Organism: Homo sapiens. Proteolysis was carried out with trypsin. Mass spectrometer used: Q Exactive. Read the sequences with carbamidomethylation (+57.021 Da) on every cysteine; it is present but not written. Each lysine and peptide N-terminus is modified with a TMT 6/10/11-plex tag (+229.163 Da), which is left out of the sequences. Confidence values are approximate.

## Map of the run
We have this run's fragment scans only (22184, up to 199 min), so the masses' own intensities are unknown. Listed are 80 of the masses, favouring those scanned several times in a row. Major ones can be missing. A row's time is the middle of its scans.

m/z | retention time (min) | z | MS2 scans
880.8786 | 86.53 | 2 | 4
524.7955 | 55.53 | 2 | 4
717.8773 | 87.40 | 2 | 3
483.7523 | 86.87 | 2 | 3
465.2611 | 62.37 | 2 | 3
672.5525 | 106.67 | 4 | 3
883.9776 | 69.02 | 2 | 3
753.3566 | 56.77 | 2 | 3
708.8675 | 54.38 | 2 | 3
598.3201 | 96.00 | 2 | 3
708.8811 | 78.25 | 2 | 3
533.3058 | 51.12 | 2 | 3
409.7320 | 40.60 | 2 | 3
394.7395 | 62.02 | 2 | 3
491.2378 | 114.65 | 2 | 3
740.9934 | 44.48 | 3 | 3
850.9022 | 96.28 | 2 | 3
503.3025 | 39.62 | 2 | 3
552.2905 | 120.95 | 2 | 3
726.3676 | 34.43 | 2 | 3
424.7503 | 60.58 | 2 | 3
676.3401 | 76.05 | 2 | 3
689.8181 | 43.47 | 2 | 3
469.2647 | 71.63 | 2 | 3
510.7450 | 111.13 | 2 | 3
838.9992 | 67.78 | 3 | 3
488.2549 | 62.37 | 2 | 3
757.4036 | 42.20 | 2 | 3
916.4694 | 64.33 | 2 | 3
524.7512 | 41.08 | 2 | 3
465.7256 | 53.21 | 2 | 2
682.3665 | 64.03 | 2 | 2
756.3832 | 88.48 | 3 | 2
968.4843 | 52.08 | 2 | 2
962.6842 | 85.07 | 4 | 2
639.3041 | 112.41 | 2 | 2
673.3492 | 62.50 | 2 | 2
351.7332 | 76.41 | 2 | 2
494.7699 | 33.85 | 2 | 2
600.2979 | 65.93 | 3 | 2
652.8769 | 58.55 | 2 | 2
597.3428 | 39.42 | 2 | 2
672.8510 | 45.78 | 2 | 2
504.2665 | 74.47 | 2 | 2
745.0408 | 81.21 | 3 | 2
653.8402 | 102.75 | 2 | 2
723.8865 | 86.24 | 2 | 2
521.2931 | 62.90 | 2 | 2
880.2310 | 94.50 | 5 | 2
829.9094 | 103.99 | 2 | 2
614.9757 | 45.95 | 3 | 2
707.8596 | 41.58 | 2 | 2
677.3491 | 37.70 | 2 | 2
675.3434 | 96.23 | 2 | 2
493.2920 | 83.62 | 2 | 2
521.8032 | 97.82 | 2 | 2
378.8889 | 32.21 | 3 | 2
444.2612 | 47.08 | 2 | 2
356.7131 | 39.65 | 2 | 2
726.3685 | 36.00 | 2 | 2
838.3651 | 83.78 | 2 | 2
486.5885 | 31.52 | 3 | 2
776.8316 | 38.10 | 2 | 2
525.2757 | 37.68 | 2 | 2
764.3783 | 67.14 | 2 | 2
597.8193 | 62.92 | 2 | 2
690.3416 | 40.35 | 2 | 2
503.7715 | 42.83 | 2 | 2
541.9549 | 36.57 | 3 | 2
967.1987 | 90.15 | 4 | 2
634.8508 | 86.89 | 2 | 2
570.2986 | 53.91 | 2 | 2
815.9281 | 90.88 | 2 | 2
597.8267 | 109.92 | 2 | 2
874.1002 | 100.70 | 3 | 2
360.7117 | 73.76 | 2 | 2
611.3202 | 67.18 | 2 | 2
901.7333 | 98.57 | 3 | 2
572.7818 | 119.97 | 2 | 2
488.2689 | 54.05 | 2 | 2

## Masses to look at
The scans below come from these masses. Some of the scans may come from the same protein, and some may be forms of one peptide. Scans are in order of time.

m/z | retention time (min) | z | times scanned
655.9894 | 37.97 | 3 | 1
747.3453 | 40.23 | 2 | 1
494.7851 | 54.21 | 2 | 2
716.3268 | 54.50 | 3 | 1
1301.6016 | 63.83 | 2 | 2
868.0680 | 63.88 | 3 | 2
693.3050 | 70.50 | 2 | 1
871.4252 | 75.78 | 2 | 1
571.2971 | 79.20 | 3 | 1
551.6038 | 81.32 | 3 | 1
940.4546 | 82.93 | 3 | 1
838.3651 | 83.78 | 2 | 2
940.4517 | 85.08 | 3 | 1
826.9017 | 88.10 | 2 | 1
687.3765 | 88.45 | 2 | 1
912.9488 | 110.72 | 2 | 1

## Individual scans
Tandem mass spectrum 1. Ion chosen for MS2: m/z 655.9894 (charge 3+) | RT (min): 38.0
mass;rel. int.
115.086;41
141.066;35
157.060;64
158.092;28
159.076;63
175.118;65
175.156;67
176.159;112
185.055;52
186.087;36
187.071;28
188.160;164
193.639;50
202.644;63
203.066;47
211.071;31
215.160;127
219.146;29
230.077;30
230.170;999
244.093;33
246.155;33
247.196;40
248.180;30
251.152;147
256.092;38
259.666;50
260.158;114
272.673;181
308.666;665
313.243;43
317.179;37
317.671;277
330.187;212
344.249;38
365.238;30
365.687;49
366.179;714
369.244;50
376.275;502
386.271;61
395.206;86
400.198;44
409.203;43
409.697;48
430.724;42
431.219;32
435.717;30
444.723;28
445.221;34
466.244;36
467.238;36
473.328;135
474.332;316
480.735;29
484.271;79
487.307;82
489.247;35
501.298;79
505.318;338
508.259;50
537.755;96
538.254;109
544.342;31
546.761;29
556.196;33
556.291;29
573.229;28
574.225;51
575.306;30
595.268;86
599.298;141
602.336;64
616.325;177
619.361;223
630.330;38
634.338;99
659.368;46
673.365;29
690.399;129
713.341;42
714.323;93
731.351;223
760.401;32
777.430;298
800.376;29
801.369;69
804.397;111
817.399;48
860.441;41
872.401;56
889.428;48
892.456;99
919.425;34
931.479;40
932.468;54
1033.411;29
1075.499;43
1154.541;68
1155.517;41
Hits:
1. RDDN(+0.98)SAANN(+0.98)SANEK	95%
Fragment matches: 376.275 = y1; 505.318 = y2; 619.361 = y3; 690.399 = y4; 777.430 = y5; 892.456 = y6; 386.271 = b1; 193.639 = b1^2+; 501.298 = b2; 251.152 = b2^2+; 616.325 = b3; 308.666 = b3^2+; 731.351 = b4; 366.179 = b4^2+; 409.697 = b5^2+; 889.428 = b6; 480.735 = b7^2+; 537.755 = b8^2+; 595.268 = b9^2+; 487.307 = y2-H2O; 602.336 = y3-NH3; 673.365 = y4-NH3; 760.401 = y5-NH3; 484.271 = b2-NH3; 599.298 = b3-NH3; 713.341 = b4-H2O; 714.323 = b4-NH3; 800.376 = b5-H2O; 872.401 = b6-NH3; 141.066 = int SA-H2O; 158.092 = int AN-CO; 159.076 = int SA; 185.055 = int N(+0.98)S-H2O; 186.087 = int AN; 203.066 = int N(+0.98)S; 230.077 = int NN(+0.98); 244.093 = int NE; 230.170 = whole tag; 538.254 = b8^2+ M+1

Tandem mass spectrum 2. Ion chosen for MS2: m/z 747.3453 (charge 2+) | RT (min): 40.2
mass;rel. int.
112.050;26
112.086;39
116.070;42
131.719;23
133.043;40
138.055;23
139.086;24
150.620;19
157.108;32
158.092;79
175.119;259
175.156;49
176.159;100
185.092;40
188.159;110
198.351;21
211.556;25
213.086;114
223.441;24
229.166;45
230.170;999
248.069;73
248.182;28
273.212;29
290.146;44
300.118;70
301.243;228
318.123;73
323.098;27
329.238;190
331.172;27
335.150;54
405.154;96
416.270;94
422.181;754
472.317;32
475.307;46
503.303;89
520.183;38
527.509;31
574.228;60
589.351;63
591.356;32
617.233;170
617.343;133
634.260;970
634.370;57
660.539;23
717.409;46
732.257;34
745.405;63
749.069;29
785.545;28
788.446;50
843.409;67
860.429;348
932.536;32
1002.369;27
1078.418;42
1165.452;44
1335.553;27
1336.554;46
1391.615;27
Hits:
1. VSSNQDPDSCR	99%
Fragment matches: 175.119 = y1; 335.150 = y2; 422.181 = y3; 634.260 = y5; 1078.418 = y9; 1165.452 = y10; 329.238 = b1; 416.270 = b2; 503.303 = b3; 617.343 = b4; 745.405 = b5; 860.429 = b6; 157.108 = y1-H2O; 158.092 = y1-NH3; 318.123 = y2-NH3; 405.154 = y3-NH3; 520.183 = y4-NH3; 617.233 = y5-NH3; 732.257 = y6-NH3; 574.228 = y10-H2O^2+; 843.409 = b6-NH3; 301.243 = a1; 475.307 = a3; 589.351 = a4; 717.409 = a5; 185.092 = int DP-CO; 213.086 = int DP; 248.069 = int SC; 300.118 = int PDS; 112.086 = imm R-NH3; 133.043 = imm C(cam); 230.170 = whole tag

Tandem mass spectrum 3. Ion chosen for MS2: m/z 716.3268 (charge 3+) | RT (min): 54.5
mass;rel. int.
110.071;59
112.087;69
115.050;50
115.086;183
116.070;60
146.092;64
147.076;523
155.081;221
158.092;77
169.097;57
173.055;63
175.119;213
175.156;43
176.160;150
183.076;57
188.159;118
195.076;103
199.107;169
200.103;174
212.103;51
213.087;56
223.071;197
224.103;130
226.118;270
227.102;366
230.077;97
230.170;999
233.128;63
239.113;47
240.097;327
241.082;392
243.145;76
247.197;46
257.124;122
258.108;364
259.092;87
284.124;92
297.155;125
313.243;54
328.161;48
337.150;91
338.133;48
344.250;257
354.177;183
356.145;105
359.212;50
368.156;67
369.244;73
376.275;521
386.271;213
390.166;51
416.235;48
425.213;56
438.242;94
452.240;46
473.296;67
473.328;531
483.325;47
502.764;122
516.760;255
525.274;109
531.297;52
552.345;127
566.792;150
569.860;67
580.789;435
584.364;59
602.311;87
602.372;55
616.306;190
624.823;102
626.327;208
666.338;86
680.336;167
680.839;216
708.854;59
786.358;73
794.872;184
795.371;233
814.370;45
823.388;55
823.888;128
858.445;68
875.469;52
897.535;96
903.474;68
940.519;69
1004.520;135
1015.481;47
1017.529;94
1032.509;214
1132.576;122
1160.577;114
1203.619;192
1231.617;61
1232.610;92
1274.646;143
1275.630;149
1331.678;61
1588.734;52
Hits:
1. RPCPYEQAQGGDGPEEQ	99%
Fragment matches: 147.076 = y1; 386.271 = b1; 483.325 = b2; 903.474 = b5; 452.240 = b5^2+; 1032.509 = b6; 516.760 = b6^2+; 1160.577 = b7; 580.789 = b7^2+; 1231.617 = b8; 616.306 = b8^2+; 680.336 = b9^2+; 708.854 = b10^2+; 1588.734 = b12; 794.872 = b12^2+; 823.388 = b13^2+; 258.108 = y2-H2O; 259.092 = y2-NH3; 626.327 = b3-NH3; 1015.481 = b6-NH3; 786.358 = b12-NH3^2+; 814.370 = b13-H2O^2+; 1004.520 = a6; 1132.576 = a7; 1203.619 = a8; 230.077 = int GGD; 257.124 = int AQG; 284.124 = int GPE; 328.161 = int QAQ; 338.133 = int PEE-H2O; 356.145 = int PEE; 390.166 = int PYE; 112.087 = imm R-NH3; 230.170 = whole tag; 680.839 = b9^2+ M+1; 795.371 = b12^2+ M+1

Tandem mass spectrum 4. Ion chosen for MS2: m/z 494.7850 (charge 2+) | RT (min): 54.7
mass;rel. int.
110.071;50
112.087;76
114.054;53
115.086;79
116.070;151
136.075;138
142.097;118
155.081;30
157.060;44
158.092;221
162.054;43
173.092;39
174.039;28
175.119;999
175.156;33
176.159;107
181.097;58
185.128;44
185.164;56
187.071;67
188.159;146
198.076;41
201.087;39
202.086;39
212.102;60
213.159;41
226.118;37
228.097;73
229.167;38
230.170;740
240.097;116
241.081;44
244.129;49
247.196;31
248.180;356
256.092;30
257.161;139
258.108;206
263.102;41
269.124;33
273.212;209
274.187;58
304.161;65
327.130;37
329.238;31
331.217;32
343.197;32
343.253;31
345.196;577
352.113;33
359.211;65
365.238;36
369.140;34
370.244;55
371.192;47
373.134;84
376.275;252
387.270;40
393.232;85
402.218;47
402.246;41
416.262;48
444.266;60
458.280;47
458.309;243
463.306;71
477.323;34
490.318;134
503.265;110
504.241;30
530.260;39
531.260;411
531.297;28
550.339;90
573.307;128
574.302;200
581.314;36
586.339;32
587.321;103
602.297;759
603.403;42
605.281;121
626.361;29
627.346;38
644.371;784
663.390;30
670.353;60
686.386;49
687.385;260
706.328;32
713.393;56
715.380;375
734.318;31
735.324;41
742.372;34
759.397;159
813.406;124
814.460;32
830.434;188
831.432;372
Hits:
1. N(+0.98)GEALVR	99%
Fragment matches: 175.119 = y1; 274.187 = y2; 387.270 = y3; 458.309 = y4; 644.371 = y6; 345.196 = b1; 402.218 = b2; 531.260 = b3; 602.297 = b4; 715.380 = b5; 158.092 = y1-NH3; 257.161 = y2-NH3; 370.244 = y3-NH3; 626.361 = y6-H2O; 627.346 = y6-NH3; 503.265 = a3; 574.302 = a4; 687.385 = a5; 173.092 = int EA-CO; 185.128 = int AL; 185.164 = int LV-CO; 187.071 = int GE; 201.087 = int EA; 213.159 = int LV; 240.097 = int GEA-H2O; 258.108 = int GEA; 371.192 = int GEAL; 112.087 = imm R-NH3; 230.170 = whole tag

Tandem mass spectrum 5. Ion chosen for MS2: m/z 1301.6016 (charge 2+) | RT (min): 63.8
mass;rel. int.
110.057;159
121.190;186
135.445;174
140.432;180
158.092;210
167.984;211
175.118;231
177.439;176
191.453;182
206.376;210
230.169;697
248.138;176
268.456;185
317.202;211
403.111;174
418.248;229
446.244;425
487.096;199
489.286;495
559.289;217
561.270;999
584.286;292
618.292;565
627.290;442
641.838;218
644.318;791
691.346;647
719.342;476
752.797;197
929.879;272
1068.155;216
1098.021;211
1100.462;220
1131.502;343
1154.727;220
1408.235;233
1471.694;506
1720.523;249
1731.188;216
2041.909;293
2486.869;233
Hits:
1. SEDGTPAEDGTPAATGGSQPPSMGR	90%
Fragment matches: 175.118 = y1; 644.318 = y6; 1471.694 = y16; 2041.909 = y22; 317.202 = b1; 446.244 = b2; 561.270 = b3; 618.292 = b4; 719.342 = b5; 1131.502 = b9; 158.092 = y1-NH3; 627.290 = y6-NH3; 418.248 = a2; 691.346 = a5; 230.169 = whole tag

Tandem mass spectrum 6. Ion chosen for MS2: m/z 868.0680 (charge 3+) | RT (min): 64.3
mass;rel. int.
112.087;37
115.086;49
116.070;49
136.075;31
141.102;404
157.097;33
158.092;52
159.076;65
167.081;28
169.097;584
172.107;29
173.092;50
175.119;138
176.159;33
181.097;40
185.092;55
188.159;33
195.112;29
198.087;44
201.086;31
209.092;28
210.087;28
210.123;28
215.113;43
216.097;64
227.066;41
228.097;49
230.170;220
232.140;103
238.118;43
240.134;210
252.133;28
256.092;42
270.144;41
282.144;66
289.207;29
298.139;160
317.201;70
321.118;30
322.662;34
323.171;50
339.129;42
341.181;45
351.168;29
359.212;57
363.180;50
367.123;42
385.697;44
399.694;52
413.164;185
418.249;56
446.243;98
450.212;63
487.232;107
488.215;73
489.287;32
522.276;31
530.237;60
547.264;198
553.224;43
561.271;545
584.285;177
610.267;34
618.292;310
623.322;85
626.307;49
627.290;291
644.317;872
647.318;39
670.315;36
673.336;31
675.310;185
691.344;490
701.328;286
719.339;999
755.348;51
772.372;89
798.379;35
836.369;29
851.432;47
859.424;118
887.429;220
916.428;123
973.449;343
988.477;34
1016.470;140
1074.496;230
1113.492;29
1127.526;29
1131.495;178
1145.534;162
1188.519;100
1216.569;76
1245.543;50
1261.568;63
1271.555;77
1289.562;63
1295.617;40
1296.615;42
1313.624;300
The same neutral mass as scan 5, in a different charge state and at about the same time. Recurring here: scan 5's b1, b2, b3, b4, b5, b9, y1 and y6.
Hits:
1. SEDGTPAEDGTPAATGGSQPPSMGR	99%
Fragment matches: 175.119 = y1; 232.140 = y2; 363.180 = y3; 450.212 = y4; 547.264 = y5; 644.317 = y6; 322.662 = y6^2+; 772.372 = y7; 916.428 = y9; 973.449 = y10; 487.232 = y10^2+; 1074.496 = y11; 1145.534 = y12; 1216.569 = y13; 1313.624 = y14; 317.201 = b1; 446.243 = b2; 561.271 = b3; 618.292 = b4; 719.339 = b5; 887.429 = b7; 1016.470 = b8; 1131.495 = b9; 1188.519 = b10; 1289.562 = b11; 158.092 = y1-NH3; 215.113 = y2-NH3; 530.237 = y5-NH3; 626.307 = y6-H2O; 627.290 = y6-NH3; 755.348 = y7-NH3; 1127.526 = y12-H2O; 1295.617 = y14-H2O; 701.328 = b5-H2O; 798.379 = b6-H2O; 1113.492 = b9-H2O; 1271.555 = b11-H2O; 289.207 = a1; 418.249 = a2; 691.344 = a5; 988.477 = a8; 1261.568 = a11; 141.102 = int PA-CO; 157.097 = int PS-CO; 159.076 = int GT; 167.081 = int PS-H2O; 169.097 = int PA; 173.092 = int AT; 185.092 = int PS; 195.112 = int PP; 198.087 = int SQ-H2O; 201.086 = int AE; 216.097 = int SQ; 240.134 = int PAA; 252.133 = int TPA-H2O; 270.144 = int TPA; 282.144 = int PPS; 298.139 = int PAE; 323.171 = int QPP; 341.181 = int TPAA; 413.164 = int PAED; 112.087 = imm R-NH3; 230.170 = whole tag; 1296.615 = y14-H2O M+1

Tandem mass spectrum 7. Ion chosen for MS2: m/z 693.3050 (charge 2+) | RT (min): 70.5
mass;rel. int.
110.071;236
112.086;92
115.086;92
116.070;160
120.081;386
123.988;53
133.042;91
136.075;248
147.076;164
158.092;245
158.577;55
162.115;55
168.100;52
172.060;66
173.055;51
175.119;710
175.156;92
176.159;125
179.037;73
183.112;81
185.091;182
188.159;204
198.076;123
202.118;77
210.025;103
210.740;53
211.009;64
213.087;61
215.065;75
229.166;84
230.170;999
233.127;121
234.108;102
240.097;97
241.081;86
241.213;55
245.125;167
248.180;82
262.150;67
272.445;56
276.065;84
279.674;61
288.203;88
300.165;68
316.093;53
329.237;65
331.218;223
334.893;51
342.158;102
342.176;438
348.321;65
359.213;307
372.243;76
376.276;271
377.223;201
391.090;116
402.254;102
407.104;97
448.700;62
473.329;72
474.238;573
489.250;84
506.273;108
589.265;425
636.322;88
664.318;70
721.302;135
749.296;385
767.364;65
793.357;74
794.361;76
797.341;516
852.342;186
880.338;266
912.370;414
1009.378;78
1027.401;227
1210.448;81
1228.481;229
Hits:
1. EN(+0.98)DCMFPSR	99%
Fragment matches: 175.119 = y1; 262.150 = y2; 506.273 = y4; 797.341 = y6; 912.370 = y7; 359.213 = b1; 474.238 = b2; 589.265 = b3; 749.296 = b4; 880.338 = b5; 1027.401 = b6; 158.092 = y1-NH3; 245.125 = y2-NH3; 342.176 = y3-NH3; 489.250 = y4-NH3; 331.218 = a1; 721.302 = a4; 852.342 = a5; 185.091 = int PS; 276.065 = int DC; 391.090 = int N(+0.98)DC; 407.104 = int DCM; 112.086 = imm R-NH3; 120.081 = imm F; 133.042 = imm C(cam); 230.170 = whole tag

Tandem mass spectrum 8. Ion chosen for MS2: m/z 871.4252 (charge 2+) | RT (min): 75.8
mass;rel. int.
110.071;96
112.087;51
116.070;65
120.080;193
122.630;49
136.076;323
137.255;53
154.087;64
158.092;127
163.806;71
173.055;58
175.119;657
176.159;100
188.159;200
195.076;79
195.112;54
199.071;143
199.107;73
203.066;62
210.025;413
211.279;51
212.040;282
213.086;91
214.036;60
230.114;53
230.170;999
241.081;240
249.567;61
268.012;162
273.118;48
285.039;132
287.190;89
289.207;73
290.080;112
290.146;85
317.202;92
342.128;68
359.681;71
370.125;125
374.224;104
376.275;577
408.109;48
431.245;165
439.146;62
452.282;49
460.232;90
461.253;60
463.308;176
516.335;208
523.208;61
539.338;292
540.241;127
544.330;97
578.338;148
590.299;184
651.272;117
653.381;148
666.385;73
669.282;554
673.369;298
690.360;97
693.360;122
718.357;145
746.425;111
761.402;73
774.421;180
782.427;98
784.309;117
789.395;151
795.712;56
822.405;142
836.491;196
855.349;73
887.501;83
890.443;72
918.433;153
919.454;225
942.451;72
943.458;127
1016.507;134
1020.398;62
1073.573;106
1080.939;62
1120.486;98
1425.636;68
Hits:
1. SGGIETIAN(+0.98)EYSDR	99%
Fragment matches: 175.119 = y1; 290.146 = y2; 540.241 = y4; 669.282 = y5; 784.309 = y6; 855.349 = y7; 1425.636 = y13; 317.202 = b1; 374.224 = b2; 431.245 = b3; 544.330 = b4; 673.369 = b5; 774.421 = b6; 887.501 = b7; 1073.573 = b9; 158.092 = y1-NH3; 273.118 = y2-NH3; 523.208 = y4-NH3; 651.272 = y5-H2O; 289.207 = a1; 516.335 = a4; 746.425 = a6; 112.087 = imm R-NH3; 136.076 = imm Y; 230.170 = whole tag

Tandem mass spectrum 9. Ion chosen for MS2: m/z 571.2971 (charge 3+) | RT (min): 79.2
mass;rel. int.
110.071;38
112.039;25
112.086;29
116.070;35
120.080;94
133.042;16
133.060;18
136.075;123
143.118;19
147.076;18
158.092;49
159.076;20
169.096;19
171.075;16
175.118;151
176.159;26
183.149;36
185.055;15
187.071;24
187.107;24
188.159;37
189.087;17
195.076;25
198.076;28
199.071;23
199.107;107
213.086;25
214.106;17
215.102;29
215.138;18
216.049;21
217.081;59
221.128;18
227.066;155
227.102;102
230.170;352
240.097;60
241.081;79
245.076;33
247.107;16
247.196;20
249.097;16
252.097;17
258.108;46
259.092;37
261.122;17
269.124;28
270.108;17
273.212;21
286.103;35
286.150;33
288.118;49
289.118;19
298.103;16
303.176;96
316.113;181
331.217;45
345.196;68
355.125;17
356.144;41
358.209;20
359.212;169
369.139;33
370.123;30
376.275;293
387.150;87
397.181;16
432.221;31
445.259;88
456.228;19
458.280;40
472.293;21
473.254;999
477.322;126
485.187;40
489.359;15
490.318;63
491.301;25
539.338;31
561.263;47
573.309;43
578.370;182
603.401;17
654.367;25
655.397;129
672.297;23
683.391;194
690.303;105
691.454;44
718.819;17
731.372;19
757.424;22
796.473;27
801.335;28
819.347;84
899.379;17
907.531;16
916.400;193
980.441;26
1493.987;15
Hits:
1. ENPLLPEEEEQR	99%
Fragment matches: 175.118 = y1; 303.176 = y2; 432.221 = y3; 561.263 = y4; 690.303 = y5; 819.347 = y6; 916.400 = y7; 359.212 = b1; 473.254 = b2; 683.391 = b4; 796.473 = b5; 158.092 = y1-NH3; 286.150 = y2-NH3; 672.297 = y5-H2O; 801.335 = y6-H2O; 899.379 = y7-NH3; 456.228 = b2-NH3; 331.217 = a1; 445.259 = a2; 655.397 = a4; 356.144 = int PEE; 369.139 = int EEQ-H2O; 387.150 = int EEQ; 485.187 = int PEEE; 112.086 = imm R-NH3; 230.170 = whole tag

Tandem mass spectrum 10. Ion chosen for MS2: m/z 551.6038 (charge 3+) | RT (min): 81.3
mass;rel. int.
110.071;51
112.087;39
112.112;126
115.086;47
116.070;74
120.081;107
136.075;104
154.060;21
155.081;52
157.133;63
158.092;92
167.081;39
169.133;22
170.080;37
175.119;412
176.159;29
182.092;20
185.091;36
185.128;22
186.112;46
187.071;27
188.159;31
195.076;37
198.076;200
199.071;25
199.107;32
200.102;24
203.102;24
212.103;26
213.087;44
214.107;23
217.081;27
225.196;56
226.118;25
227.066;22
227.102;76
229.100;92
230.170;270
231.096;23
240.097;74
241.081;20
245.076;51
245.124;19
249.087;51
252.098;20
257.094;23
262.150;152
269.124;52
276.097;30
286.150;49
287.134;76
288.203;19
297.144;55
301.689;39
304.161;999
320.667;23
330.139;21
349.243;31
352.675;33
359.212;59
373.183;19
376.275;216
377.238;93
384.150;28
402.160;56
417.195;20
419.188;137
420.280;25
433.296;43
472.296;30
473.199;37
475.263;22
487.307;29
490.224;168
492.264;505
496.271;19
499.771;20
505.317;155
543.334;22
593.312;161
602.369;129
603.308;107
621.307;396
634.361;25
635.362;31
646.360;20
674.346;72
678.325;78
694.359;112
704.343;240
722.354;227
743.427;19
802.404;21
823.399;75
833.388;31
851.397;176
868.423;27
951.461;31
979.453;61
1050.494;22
Hits:
1. FDETEQALAN(+0.98)ER	99%
Fragment matches: 175.119 = y1; 304.161 = y2; 419.188 = y3; 490.224 = y4; 603.308 = y5; 674.346 = y6; 802.404 = y7; 377.238 = b1; 492.264 = b2; 621.307 = b3; 722.354 = b4; 851.397 = b5; 979.453 = b6; 1050.494 = b7; 158.092 = y1-NH3; 286.150 = y2-H2O; 287.134 = y2-NH3; 402.160 = y3-NH3; 473.199 = y4-NH3; 704.343 = b4-H2O; 833.388 = b5-H2O; 349.243 = a1; 593.312 = a3; 694.359 = a4; 823.399 = a5; 951.461 = a6; 157.133 = int AL-CO; 185.128 = int AL; 187.071 = int AN(+0.98); 200.102 = int QA; 203.102 = int ET-CO; 213.087 = int ET-H2O; 217.081 = int DE-CO; 227.066 = int DE-H2O; 231.096 = int ET; 245.076 = int DE; 112.087 = imm R-NH3; 120.081 = imm F; 230.170 = whole tag

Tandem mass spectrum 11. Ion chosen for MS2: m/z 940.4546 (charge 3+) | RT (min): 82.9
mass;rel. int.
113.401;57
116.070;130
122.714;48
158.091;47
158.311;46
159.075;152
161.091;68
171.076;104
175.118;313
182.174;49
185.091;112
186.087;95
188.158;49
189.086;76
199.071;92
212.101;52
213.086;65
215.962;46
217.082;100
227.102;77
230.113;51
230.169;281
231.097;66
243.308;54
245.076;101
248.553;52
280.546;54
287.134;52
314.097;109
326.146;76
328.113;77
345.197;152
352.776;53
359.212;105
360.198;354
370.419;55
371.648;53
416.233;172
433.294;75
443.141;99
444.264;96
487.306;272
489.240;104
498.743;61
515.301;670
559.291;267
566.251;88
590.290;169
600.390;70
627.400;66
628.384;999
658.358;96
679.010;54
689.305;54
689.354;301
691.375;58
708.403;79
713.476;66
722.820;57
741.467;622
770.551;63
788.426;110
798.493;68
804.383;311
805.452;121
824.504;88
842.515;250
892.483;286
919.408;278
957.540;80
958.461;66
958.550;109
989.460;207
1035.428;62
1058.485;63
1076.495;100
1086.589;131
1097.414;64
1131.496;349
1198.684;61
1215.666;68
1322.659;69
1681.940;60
Hits:
1. EGVILTN(+0.98)ESAASTGQPDN(+0.98)DVTEGQR	95%
Fragment matches: 175.118 = y1; 360.198 = y3; 489.240 = y4; 590.290 = y5; 689.354 = y6; 804.383 = y7; 919.408 = y8; 1131.496 = y10; 566.251 = y10^2+; 359.212 = b1; 416.233 = b2; 515.301 = b3; 628.384 = b4; 741.467 = b5; 842.515 = b6; 957.540 = b7; 1086.589 = b8; 158.091 = y1-NH3; 287.134 = y5-NH3^2+; 824.504 = b6-H2O; 487.306 = a3; 600.390 = a4; 713.476 = a5; 159.075 = int SA; 161.091 = int ST-CO; 171.076 = int ST-H2O; 185.091 = int PD-CO; 186.087 = int GQ; 189.086 = int ST; 199.071 = int TN(+0.98)-H2O; 212.101 = int SAA-H2O; 213.086 = int PD; 217.082 = int TN(+0.98); 230.113 = int SAA; 231.097 = int TE; 245.076 = int N(+0.98)E; 328.113 = int PDN(+0.98); 443.141 = int PDN(+0.98)D; 230.169 = whole tag

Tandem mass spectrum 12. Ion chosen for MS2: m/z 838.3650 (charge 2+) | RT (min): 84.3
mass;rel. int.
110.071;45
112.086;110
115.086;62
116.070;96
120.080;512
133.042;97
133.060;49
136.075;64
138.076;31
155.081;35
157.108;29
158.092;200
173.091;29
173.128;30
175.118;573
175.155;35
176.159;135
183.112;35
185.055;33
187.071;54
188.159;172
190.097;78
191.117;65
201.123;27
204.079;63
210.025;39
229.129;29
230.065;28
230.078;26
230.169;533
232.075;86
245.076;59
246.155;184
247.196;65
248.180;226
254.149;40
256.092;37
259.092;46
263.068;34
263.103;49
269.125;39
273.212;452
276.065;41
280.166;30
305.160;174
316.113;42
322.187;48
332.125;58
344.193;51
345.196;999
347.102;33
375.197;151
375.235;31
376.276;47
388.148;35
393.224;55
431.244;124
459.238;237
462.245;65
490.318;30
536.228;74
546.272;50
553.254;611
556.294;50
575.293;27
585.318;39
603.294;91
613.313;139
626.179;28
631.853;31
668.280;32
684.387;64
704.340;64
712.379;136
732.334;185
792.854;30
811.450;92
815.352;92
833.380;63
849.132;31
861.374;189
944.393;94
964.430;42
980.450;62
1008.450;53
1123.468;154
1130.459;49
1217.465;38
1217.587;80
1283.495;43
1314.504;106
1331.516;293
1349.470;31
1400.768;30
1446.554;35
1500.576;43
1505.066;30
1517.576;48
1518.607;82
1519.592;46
Hits:
1. N(+0.98)NSGEEFDCAFR	99%
Fragment matches: 175.118 = y1; 322.187 = y2; 393.224 = y3; 553.254 = y4; 668.280 = y5; 815.352 = y6; 944.393 = y7; 1130.459 = y9; 1331.516 = y11; 345.196 = b1; 459.238 = b2; 546.272 = b3; 603.294 = b4; 732.334 = b5; 861.374 = b6; 1008.450 = b7; 1123.468 = b8; 1283.495 = b9; 157.108 = y1-H2O; 158.092 = y1-NH3; 305.160 = y2-NH3; 536.228 = y4-NH3; 1314.504 = y11-NH3; 431.244 = a2; 704.340 = a5; 833.380 = a6; 980.450 = a7; 187.071 = int GE; 204.079 = int CA-CO; 232.075 = int CA; 259.092 = int EE; 263.103 = int FD; 276.065 = int DC; 316.113 = int GEE; 347.102 = int DCA; 388.148 = int NSGE; 112.086 = imm R-NH3; 120.080 = imm F; 133.042 = imm C(cam); 230.169 = whole tag

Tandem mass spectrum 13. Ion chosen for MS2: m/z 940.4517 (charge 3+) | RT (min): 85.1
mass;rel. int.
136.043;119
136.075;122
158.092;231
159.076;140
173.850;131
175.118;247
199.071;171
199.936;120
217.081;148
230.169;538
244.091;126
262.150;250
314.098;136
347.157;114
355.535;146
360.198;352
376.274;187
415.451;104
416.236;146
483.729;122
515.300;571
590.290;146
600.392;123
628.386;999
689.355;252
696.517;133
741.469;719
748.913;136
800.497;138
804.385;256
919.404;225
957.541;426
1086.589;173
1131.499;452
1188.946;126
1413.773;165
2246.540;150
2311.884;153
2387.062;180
The same precursor as scan 11, but 2 min later. The peaks in common include that scan's b8, y1, y3, y5, y6, y7, y8 and y10.
Hits:
1. EGVILTN(+0.98)ESAASTGQPDN(+0.98)DVTEGQR	98%
Fragment matches: 175.118 = y1; 360.198 = y3; 590.290 = y5; 689.355 = y6; 804.385 = y7; 919.404 = y8; 1131.499 = y10; 416.236 = b2; 515.300 = b3; 628.386 = b4; 741.469 = b5; 957.541 = b7; 1086.589 = b8; 158.092 = y1-NH3; 2387.062 = y23-NH3; 600.392 = a4; 159.076 = int SA; 199.071 = int TN(+0.98)-H2O; 217.081 = int TN(+0.98); 230.169 = whole tag

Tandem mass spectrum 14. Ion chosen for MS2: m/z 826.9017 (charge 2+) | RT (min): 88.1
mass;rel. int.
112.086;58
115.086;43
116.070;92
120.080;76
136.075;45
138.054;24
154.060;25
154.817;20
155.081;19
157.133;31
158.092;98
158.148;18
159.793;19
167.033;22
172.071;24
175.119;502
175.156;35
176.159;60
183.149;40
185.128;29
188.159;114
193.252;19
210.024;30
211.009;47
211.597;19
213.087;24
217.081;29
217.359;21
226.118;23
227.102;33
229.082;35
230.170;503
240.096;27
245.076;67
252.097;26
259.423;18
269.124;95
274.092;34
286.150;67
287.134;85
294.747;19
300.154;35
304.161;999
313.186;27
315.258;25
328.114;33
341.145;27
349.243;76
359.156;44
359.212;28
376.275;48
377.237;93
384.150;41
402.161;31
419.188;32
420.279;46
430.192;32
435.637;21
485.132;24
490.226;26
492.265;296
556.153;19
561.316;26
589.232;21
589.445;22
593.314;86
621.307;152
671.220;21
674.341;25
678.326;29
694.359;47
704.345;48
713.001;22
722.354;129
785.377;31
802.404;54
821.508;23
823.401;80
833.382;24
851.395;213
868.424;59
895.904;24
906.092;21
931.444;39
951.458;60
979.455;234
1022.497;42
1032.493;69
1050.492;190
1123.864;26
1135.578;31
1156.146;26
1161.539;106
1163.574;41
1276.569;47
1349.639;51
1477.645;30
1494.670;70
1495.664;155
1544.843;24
The same neutral mass as scan 10, in a different charge state, but 7 min later. Shared peaks include scan 10's b6, b7, y1, y2, y3, y4, y6 and y7.
Hits:
1. FDETEQALAN(+0.98)ER	99%
Fragment matches: 175.119 = y1; 304.161 = y2; 419.188 = y3; 490.226 = y4; 674.341 = y6; 802.404 = y7; 931.444 = y8; 1032.493 = y9; 1161.539 = y10; 1276.569 = y11; 377.237 = b1; 492.265 = b2; 621.307 = b3; 722.354 = b4; 851.395 = b5; 979.455 = b6; 1050.492 = b7; 1163.574 = b8; 1349.639 = b10; 158.092 = y1-NH3; 286.150 = y2-H2O; 287.134 = y2-NH3; 402.161 = y3-NH3; 785.377 = y7-NH3; 704.345 = b4-H2O; 833.382 = b5-H2O; 349.243 = a1; 593.314 = a3; 694.359 = a4; 823.401 = a5; 951.458 = a6; 1022.497 = a7; 1135.578 = a8; 157.133 = int AL-CO; 185.128 = int AL; 217.081 = int DE-CO; 245.076 = int DE; 300.154 = int LAN(+0.98); 313.186 = int QAL; 341.145 = int TEQ-H2O; 359.156 = int TEQ; 430.192 = int TEQA; 112.086 = imm R-NH3; 120.080 = imm F; 230.170 = whole tag

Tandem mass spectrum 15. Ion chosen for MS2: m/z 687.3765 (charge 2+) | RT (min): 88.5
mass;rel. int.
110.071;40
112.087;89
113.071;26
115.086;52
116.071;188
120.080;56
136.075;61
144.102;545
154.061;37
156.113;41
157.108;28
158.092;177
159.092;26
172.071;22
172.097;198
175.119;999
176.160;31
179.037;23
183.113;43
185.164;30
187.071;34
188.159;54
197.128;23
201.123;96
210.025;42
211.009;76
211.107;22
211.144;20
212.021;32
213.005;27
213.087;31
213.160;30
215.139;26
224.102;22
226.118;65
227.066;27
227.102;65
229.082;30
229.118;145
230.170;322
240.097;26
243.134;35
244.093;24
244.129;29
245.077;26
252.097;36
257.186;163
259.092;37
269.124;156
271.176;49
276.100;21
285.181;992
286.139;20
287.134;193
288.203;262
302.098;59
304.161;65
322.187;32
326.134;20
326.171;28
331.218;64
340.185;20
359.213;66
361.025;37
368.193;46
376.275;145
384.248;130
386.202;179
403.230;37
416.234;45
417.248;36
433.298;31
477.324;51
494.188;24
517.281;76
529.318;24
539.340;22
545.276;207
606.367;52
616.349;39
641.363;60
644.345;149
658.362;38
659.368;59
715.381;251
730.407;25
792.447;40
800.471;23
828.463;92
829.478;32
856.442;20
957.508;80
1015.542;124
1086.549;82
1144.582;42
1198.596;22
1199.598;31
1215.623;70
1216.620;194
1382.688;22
Hits:
1. EGEVALEELR	99%
Fragment matches: 175.119 = y1; 288.203 = y2; 417.248 = y3; 659.368 = y5; 730.407 = y6; 829.478 = y7; 1015.542 = y9; 359.213 = b1; 416.234 = b2; 545.276 = b3; 644.345 = b4; 715.381 = b5; 828.463 = b6; 957.508 = b7; 1086.549 = b8; 157.108 = y1-H2O; 158.092 = y1-NH3; 271.176 = y2-NH3; 641.363 = y5-H2O; 331.218 = a1; 517.281 = a3; 616.349 = a4; 800.471 = a6; 286.139 = int GEV; 112.087 = imm R-NH3; 230.170 = whole tag

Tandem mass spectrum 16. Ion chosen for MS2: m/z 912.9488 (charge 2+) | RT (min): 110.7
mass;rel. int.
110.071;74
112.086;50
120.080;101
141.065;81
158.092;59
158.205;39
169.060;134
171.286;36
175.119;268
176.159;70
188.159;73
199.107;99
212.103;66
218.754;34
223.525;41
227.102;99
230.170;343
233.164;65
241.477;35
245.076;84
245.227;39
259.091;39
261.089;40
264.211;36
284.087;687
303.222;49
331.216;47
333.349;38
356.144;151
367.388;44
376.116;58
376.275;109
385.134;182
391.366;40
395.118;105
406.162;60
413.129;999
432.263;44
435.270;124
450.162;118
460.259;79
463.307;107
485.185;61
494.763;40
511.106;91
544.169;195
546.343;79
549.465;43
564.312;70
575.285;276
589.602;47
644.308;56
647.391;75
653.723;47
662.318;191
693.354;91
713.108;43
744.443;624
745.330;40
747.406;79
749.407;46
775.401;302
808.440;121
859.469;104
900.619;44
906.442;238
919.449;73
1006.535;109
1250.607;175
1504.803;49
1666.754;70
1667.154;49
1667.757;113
Hits:
1. TEDSLMPEEEFLR	99%
Fragment matches: 175.119 = y1; 435.270 = y3; 564.312 = y4; 693.354 = y5; 919.449 = y7; 1250.607 = y10; 331.216 = b1; 460.259 = b2; 575.285 = b3; 662.318 = b4; 775.401 = b5; 906.442 = b6; 158.092 = y1-NH3; 644.308 = b4-H2O; 303.222 = a1; 432.263 = a2; 747.406 = a5; 356.144 = int PEE; 406.162 = int EEF; 485.185 = int PEEE; 112.086 = imm R-NH3; 120.080 = imm F; 230.170 = whole tag

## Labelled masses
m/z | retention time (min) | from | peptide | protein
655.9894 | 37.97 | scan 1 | RDDN(+0.98)SAANN(+0.98)SANEK | EIF4G2
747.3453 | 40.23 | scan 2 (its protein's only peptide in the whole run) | VSSNQDPDSCR | KIAA1671 (rests on one peptide)
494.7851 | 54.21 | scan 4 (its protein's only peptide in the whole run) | N(+0.98)GEALVR | ESRP1 (rests on one peptide)
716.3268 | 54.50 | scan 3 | RPCPYEQAQGGDGPEEQ | UNC93B1
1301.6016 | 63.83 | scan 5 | SEDGTPAEDGTPAATGGSQPPSMGR | MYBBP1A
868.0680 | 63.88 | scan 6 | SEDGTPAEDGTPAATGGSQPPSMGR | MYBBP1A
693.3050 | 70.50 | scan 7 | EN(+0.98)DCMFPSR | POGLUT1
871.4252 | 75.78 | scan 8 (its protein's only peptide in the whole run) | SGGIETIAN(+0.98)EYSDR | HSPA4L (rests on one peptide)
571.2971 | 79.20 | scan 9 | ENPLLPEEEEQR | EIF4G2
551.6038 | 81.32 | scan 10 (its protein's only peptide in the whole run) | FDETEQALAN(+0.98)ER | DDX46 (rests on one peptide)
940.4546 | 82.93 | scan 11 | EGVILTN(+0.98)ESAASTGQPDN(+0.98)DVTEGQR | NSUN2
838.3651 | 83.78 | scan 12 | N(+0.98)NSGEEFDCAFR | NSUN2
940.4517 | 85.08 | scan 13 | EGVILTN(+0.98)ESAASTGQPDN(+0.98)DVTEGQR | NSUN2
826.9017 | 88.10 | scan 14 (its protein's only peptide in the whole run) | FDETEQALAN(+0.98)ER | DDX46 (rests on one peptide)
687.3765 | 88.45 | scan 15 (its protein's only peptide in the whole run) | EGEVALEELR | TUFT1 (rests on one peptide)
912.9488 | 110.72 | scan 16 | TEDSLMPEEEFLR | SF3A1

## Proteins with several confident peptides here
- Scans 1 and 9: 2 peptides of Eukaryotic translation initiation factor 4 gamma 2 (EIF4G2, P78344). These scans cover residues 58-71 and 189-200 of its 907 residues.
- Scans 11, 12 and 13: 2 peptides of RNA cytosine C(5)-methyltransferase NSUN2 (NSUN2, Q08J23). These scans cover residues 591-602 and 713-737 of its 767 residues.